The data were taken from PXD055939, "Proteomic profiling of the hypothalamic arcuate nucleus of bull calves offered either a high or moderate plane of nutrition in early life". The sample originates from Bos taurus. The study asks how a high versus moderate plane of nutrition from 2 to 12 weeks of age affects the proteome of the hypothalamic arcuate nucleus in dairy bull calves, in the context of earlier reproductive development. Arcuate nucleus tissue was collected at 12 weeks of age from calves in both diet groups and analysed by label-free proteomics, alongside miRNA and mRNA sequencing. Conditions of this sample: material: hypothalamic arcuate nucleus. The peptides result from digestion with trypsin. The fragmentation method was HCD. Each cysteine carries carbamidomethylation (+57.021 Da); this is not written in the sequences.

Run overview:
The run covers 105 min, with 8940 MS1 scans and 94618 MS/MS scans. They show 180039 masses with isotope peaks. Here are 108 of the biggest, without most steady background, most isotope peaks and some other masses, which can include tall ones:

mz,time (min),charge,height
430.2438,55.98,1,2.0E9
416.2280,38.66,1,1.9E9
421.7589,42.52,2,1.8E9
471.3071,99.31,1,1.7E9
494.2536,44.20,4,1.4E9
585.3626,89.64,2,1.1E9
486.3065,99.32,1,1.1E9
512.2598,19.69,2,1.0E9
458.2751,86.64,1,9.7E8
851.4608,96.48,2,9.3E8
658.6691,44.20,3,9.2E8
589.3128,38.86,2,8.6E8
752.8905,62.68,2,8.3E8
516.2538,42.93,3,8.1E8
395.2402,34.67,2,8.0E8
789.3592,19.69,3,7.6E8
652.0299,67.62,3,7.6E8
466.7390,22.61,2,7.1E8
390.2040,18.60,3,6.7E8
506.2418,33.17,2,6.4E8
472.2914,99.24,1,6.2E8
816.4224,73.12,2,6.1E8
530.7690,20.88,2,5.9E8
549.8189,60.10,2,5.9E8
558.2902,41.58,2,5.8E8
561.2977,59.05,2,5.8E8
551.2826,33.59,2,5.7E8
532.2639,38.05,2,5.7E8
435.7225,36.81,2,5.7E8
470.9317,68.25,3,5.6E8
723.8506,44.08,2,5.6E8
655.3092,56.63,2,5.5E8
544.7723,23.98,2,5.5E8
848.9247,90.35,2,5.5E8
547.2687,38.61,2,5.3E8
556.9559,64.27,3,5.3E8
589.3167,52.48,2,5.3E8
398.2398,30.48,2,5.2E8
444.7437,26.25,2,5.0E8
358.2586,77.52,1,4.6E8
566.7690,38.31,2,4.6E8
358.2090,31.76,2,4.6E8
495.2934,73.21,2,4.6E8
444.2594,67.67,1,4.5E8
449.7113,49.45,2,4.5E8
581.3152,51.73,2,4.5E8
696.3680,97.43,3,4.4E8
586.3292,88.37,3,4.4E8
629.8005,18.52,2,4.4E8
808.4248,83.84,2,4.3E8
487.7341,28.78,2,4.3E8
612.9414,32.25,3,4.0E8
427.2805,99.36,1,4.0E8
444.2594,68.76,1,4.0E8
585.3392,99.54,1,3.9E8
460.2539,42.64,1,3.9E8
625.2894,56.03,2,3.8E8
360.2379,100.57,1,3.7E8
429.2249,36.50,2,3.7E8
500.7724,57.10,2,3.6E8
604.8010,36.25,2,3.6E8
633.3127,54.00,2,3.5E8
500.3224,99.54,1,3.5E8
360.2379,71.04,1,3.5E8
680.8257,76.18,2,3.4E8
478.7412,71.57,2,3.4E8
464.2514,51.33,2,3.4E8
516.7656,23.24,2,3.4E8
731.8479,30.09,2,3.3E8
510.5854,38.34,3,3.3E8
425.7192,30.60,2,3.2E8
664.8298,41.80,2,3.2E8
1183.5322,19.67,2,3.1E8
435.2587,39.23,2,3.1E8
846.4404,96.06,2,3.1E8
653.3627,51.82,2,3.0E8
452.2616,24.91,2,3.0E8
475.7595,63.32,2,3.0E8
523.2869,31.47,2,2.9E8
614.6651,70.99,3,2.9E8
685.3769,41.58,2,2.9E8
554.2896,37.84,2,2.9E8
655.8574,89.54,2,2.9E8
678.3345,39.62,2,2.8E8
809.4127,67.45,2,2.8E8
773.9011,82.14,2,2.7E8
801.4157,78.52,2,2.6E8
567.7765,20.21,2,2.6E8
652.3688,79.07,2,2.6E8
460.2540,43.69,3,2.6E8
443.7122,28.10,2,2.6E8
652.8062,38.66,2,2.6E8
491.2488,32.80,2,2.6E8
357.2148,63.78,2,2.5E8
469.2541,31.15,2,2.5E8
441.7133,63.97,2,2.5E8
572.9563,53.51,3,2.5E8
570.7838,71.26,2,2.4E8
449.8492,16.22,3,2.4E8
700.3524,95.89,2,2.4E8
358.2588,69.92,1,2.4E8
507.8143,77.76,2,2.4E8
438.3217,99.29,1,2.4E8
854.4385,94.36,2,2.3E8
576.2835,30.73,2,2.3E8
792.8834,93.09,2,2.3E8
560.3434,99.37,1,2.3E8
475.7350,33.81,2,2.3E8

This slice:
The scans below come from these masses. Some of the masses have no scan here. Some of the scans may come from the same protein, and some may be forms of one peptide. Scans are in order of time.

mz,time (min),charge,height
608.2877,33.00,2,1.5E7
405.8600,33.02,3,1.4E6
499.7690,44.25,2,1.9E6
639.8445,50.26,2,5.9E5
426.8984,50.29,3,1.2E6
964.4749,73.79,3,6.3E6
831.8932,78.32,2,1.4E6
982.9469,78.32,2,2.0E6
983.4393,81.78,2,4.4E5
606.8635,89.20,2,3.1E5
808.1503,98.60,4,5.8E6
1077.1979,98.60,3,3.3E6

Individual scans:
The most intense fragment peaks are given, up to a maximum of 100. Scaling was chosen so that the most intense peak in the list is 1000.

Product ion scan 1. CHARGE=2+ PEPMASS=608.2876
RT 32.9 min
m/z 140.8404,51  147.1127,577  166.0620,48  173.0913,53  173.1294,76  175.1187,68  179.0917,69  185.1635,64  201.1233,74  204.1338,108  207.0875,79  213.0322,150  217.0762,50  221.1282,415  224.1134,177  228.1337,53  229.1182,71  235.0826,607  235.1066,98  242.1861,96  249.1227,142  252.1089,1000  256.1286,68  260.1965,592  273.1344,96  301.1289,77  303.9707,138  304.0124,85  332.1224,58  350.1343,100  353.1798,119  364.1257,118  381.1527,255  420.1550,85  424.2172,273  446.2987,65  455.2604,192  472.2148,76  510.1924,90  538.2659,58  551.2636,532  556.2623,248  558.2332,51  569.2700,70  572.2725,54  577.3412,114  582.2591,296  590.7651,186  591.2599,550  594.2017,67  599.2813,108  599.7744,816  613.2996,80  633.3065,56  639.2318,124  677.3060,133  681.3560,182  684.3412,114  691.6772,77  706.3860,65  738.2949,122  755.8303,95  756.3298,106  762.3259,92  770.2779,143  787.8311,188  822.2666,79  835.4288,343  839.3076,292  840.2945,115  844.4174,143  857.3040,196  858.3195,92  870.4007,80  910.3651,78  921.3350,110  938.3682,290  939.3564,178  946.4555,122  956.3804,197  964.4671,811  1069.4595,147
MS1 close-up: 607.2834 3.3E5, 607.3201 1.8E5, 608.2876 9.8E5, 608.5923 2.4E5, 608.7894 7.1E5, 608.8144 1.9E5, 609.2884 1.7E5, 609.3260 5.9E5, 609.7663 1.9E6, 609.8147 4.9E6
Explained peaks: 147.1127 y1 | 260.1965 y2 | 446.2987 y4 | 577.3412 y5 | 706.3860 y6 | 835.4288 y7 | 964.4671 y8 | 551.2636 y9^2+ | 252.1089 b2 | 381.1527 b3 | 510.1924 b4 | 639.2318 b5 | 770.2779 b6 | 857.3040 b7 | 956.3804 b8 | 1069.4595 b9 | 242.1861 y2-H2O | 946.4555 y8-H2O | 235.0826 b2-NH3 | 364.1257 b3-NH3 | 839.3076 b7-H2O | 840.2945 b7-NH3 | 420.1550 b7-H2O^2+ | 938.3682 b8-H2O | 939.3564 b8-NH3 | 224.1134 a2 | 599.2813 precursor-H2O^2+ | 599.7744 precursor-NH3^2+
Ranked matches:
1. NHEEEMSVLK | 0.99
From: Keratin, type I cytoskeletal 19 (KRT19, P08728) (or a close relative)

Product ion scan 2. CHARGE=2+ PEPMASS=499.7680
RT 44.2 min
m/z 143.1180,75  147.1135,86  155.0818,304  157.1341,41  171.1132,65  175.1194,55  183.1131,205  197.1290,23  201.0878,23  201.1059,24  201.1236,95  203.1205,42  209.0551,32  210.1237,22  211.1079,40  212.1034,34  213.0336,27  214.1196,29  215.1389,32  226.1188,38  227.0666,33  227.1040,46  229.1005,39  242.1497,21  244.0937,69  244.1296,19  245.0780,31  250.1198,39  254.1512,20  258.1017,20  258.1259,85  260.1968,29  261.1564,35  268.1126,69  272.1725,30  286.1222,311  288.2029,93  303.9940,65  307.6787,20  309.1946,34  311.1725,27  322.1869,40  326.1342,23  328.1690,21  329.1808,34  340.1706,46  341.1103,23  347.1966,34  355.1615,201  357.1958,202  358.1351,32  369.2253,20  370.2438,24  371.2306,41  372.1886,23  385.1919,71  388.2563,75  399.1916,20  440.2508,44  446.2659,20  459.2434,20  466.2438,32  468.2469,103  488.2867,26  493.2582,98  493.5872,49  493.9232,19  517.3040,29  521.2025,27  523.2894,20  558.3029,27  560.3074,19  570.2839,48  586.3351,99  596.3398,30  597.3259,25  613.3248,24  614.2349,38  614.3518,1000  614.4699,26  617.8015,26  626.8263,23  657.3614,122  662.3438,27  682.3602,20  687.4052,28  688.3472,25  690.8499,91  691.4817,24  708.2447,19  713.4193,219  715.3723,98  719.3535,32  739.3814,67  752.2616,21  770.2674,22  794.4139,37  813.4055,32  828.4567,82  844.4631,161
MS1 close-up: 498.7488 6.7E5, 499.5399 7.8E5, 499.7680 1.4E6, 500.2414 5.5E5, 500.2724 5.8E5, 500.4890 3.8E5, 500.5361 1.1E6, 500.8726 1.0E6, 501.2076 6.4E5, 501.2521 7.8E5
Explained peaks: no ion series assigned
Ranked matches: not identified

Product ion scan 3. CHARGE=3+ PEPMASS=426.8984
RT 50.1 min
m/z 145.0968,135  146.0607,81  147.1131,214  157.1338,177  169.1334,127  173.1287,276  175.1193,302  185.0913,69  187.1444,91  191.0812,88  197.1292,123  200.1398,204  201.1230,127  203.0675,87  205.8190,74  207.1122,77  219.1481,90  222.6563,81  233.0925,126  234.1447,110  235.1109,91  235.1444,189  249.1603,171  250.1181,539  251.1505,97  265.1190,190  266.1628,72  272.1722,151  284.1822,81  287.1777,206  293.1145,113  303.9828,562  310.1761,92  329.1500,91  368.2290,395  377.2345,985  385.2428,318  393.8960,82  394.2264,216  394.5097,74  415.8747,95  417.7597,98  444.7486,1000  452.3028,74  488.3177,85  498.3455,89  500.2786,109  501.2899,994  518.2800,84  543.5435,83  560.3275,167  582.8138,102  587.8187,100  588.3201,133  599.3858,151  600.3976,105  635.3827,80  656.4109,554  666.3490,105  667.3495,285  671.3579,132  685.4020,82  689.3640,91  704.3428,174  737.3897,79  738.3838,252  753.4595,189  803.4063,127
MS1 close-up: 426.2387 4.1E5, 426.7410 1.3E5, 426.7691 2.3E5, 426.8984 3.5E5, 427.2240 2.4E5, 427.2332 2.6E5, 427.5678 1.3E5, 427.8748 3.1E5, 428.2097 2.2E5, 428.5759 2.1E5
Explained peaks: 175.1193 y1 | 222.6563 y3^2+ | 287.1777 y4^2+ | 394.2264 y6^2+ | 444.7486 y7^2+ | 501.2899 y8^2+ | 671.3579 y5-NH3 | 250.1181 a2
Ranked matches:
1. NYITVDELRR | 0.99
From: Alpha-actinin-1 (ACTN1, Q3B7N2)

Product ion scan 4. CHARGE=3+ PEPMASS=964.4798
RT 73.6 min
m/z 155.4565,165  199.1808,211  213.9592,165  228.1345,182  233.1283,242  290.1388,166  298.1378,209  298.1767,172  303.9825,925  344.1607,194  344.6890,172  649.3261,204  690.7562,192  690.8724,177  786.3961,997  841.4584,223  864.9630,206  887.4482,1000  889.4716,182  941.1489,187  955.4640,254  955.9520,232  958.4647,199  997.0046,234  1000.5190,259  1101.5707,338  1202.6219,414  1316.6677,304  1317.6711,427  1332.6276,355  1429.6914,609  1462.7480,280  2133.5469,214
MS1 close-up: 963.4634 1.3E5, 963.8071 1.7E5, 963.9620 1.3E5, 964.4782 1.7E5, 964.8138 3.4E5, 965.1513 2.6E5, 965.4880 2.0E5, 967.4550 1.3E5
Explained peaks: 786.3961 y7 | 887.4482 y8 | 1000.5190 y9 | 1101.5707 y10 | 1202.6219 y11 | 1462.7480 y13 | 841.4584 b7 | 1429.6914 b13 | 649.3261 b12-H2O^2+ | 958.4647 precursor-H2O^3+ | 228.1345 int VQ
Ranked matches:
1. IVQTYHVNMAGTNPYTTITPQEIN[+0.9840]GK | 0.80
2. IVQTYHVNMAGTNPYTTITPQ[+0.9840]EINGK | 0.10
From: Alpha-actinin-1 (ACTN1, Q3B7N2)

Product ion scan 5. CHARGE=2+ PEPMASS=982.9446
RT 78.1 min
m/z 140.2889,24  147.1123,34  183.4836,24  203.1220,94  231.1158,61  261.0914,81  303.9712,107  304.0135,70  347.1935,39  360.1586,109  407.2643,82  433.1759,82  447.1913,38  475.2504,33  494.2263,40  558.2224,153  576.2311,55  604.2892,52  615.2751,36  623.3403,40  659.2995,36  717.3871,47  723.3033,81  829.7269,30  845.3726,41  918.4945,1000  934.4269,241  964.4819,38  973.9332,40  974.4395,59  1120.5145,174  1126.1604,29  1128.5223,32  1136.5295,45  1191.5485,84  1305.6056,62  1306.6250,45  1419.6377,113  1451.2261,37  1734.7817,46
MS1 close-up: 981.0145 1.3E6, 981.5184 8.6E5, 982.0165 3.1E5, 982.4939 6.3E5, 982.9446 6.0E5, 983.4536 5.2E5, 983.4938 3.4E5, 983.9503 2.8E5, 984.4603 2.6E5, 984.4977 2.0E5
Explained peaks: 147.1123 y1 | 347.1935 y3 | 475.2504 y4 | 604.2892 y5 | 717.3871 y6 | 934.4269 y8 | 1120.5145 y9 | 1191.5485 y10 | 1305.6056 y11 | 1419.6377 y12 | 1734.7817 y15 | 231.1158 b2 | 433.1759 b4 | 845.3726 b8 | 203.1220 a2 | 973.9332 precursor-H2O^2+ | 974.4395 precursor-NH3^2+
Ranked matches:
1. MVSDINNAWGCLEQAEK | 0.99
From: Alpha-actinin-1 (ACTN1, Q3B7N2)

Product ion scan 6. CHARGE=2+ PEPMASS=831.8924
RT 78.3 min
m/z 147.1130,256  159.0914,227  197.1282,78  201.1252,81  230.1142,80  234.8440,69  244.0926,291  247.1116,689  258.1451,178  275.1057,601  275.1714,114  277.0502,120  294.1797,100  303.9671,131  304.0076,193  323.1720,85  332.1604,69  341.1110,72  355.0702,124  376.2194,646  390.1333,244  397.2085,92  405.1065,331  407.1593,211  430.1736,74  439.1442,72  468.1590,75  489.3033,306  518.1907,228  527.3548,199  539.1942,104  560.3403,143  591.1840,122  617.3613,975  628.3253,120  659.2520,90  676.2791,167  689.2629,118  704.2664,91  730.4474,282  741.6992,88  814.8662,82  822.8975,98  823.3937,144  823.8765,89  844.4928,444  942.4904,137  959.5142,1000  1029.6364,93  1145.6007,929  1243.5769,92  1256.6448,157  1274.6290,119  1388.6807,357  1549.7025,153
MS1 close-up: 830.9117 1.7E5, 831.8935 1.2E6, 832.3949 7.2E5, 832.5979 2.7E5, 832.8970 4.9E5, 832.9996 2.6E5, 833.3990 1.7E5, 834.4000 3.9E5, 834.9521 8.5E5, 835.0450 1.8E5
Explained peaks: no ion series assigned
Ranked matches: none found

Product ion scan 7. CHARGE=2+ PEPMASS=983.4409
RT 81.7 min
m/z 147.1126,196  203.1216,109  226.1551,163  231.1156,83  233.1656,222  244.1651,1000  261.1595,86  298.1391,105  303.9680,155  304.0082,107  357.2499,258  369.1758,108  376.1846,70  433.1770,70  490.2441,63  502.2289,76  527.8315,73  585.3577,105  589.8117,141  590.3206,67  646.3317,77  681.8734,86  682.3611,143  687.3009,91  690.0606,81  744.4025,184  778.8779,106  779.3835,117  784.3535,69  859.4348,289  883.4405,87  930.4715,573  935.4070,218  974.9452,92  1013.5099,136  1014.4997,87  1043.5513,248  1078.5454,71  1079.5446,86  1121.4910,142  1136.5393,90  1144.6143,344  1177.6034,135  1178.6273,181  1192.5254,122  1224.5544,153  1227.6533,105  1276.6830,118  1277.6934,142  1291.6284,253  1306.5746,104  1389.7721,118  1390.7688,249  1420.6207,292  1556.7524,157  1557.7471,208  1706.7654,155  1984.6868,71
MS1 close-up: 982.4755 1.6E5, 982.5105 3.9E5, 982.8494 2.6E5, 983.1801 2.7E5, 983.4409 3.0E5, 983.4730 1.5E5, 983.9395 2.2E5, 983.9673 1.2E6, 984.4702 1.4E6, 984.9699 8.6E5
Against scan 5, this peptide measures about 0.99 Da heavier. Shared peaks include that scan's b2, b4 and y1. Shifted by that mass: that scan's y8 to 935.4070, y9 to 1121.4910, y10 to 1192.5254, y11 to 1306.5746, y12 to 1420.6207.
Explained peaks: 147.1126 y1 | 935.4070 y8 | 1121.4910 y9 | 1192.5254 y10 | 1306.5746 y11 | 1420.6207 y12 | 231.1156 b2 | 433.1770 b4 | 203.1216 a2
Ranked matches:
1. MVSDINNAWGCLEQ[+0.9840]AEK | 0.85
From: Alpha-actinin-1 (ACTN1, Q3B7N2)

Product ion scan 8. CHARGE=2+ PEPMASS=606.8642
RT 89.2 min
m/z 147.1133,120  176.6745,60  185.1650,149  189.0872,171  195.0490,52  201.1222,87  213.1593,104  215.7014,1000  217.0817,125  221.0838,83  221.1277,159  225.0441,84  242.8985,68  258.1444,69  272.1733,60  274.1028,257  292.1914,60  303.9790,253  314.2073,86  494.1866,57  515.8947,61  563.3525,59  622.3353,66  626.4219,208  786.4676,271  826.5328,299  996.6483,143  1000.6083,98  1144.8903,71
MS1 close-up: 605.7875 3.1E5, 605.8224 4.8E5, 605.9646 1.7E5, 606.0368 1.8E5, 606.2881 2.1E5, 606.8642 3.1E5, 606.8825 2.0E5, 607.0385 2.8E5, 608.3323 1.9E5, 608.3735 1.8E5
Explained peaks: 147.1133 y1 | 626.4219 y6 | 826.5328 y8 | 996.6483 y10 | 563.3525 y11^2+ | 217.0817 b2 | 274.1028 b3 | 189.0872 a2 | 258.1444 int GLS | 314.2073 int LSL
Ranked matches:
1. SEGLSLPVLAVK | 0.99
From: Coiled-coil domain-containing protein 141 (CCDC141, A0A3Q1MK07)

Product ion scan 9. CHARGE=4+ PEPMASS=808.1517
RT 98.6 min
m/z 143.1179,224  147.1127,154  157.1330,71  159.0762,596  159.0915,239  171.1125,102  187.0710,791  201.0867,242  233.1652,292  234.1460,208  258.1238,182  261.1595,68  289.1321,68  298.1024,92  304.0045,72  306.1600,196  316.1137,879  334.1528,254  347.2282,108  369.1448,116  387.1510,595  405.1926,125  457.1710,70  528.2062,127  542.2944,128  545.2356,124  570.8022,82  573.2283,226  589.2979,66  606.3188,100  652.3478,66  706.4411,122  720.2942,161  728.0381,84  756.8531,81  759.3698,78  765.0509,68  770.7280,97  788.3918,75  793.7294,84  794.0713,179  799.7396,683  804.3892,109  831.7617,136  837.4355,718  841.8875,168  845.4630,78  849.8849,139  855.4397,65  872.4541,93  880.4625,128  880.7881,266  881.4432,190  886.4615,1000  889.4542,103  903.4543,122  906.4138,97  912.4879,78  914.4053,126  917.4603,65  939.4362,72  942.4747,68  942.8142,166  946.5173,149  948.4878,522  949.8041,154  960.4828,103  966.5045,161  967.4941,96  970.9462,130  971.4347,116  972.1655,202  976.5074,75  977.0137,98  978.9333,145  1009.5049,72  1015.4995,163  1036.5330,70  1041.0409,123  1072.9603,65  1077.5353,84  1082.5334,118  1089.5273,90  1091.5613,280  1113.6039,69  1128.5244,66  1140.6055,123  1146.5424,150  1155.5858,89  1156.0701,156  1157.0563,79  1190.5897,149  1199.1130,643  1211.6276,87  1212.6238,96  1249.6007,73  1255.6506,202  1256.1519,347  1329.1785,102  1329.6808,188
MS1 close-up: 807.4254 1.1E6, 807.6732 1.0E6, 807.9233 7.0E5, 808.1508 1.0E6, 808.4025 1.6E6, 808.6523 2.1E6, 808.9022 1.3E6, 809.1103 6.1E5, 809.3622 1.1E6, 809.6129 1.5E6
Explained peaks: 147.1127 y1 | 234.1460 y2 | 347.2282 y3 | 845.4630 y7 | 946.5173 y8 | 542.2944 y9^2+ | 1140.6055 y10 | 570.8022 y10^2+ | 1211.6276 y11 | 606.3188 y11^2+ | 855.4397 y15^2+ | 976.5074 y17^2+ | 1041.0409 y18^2+ | 1091.5613 y19^2+ | 728.0381 y19^3+ | 1155.5858 y20^2+ | 770.7280 y20^3+ | 1199.1130 y21^2+ | 799.7396 y21^3+ | 1255.6506 y22^2+ | 837.4355 y22^3+ | 1329.1785 y23^2+ | 886.4615 y23^3+ | 948.4878 y24^3+ | 972.1655 y25^3+ | 187.0710 b2 | 316.1137 b3 | 387.1510 b4 | 573.2283 b5 | 720.2942 b6 | 967.4941 y17-H2O^2+ | 1082.5334 y19-H2O^2+ | 1190.5897 y21-NH3^2+ | 298.1024 b3-H2O | 369.1448 b4-H2O | 159.0762 a2 | 545.2356 a5 | 143.1179 int VA-CO | 171.1125 int VA | 201.0867 int AE | 233.1652 int FI-CO | 258.1238 int AW | 261.1595 int FI | 306.1600 int WF-CO | 334.1528 int WF | 405.1926 int AWF | 159.0915 immonium W | 977.0137 y17^2+ isotope | 1212.6238 y11 isotope | 1256.1519 y22^2+ isotope | 1329.6808 y23^2+ isotope
Ranked matches:
1. DAEAWFISQTEELNREVAGHTEQLQISK | 0.99
From: Keratin, type I cytoskeletal 19 (KRT19, P08728) (or a close relative)

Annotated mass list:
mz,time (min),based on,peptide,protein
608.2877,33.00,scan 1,NHEEEMSVLK,KRT19 (or a close relative)
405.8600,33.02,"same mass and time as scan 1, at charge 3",NHEEEMSVLK,KRT19 (or a close relative)
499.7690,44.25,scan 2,unlabelled,-
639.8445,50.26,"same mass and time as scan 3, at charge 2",NYITVDELRR,ACTN1
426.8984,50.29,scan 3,NYITVDELRR,ACTN1
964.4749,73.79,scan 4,IVQTYHVNMAGTNPYTTITPQEIN[+0.9840]GK (site uncertain),ACTN1
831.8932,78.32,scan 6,unlabelled,-
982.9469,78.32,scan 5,MVSDINNAWGCLEQAEK,ACTN1
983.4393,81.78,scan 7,MVSDINNAWGCLEQ[+0.9840]AEK,ACTN1
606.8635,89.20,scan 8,SEGLSLPVLAVK,CCDC141
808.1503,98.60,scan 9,DAEAWFISQTEELNREVAGHTEQLQISK,KRT19 (or a close relative)
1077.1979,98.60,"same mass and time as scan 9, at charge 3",DAEAWFISQTEELNREVAGHTEQLQISK,KRT19 (or a close relative)

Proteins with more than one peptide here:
- Scans 1 and 9: 2 peptides of Keratin, type I cytoskeletal 19 (KRT19, P08728). These scans cover residues 216-225 and 265-292 of its 399 residues.
- Scans 3, 4, 5 and 7: 3 peptides of Alpha-actinin-1 (ACTN1, Q3B7N2). These scans cover residues 360-376, 578-603 and 841-850 of its 892 residues.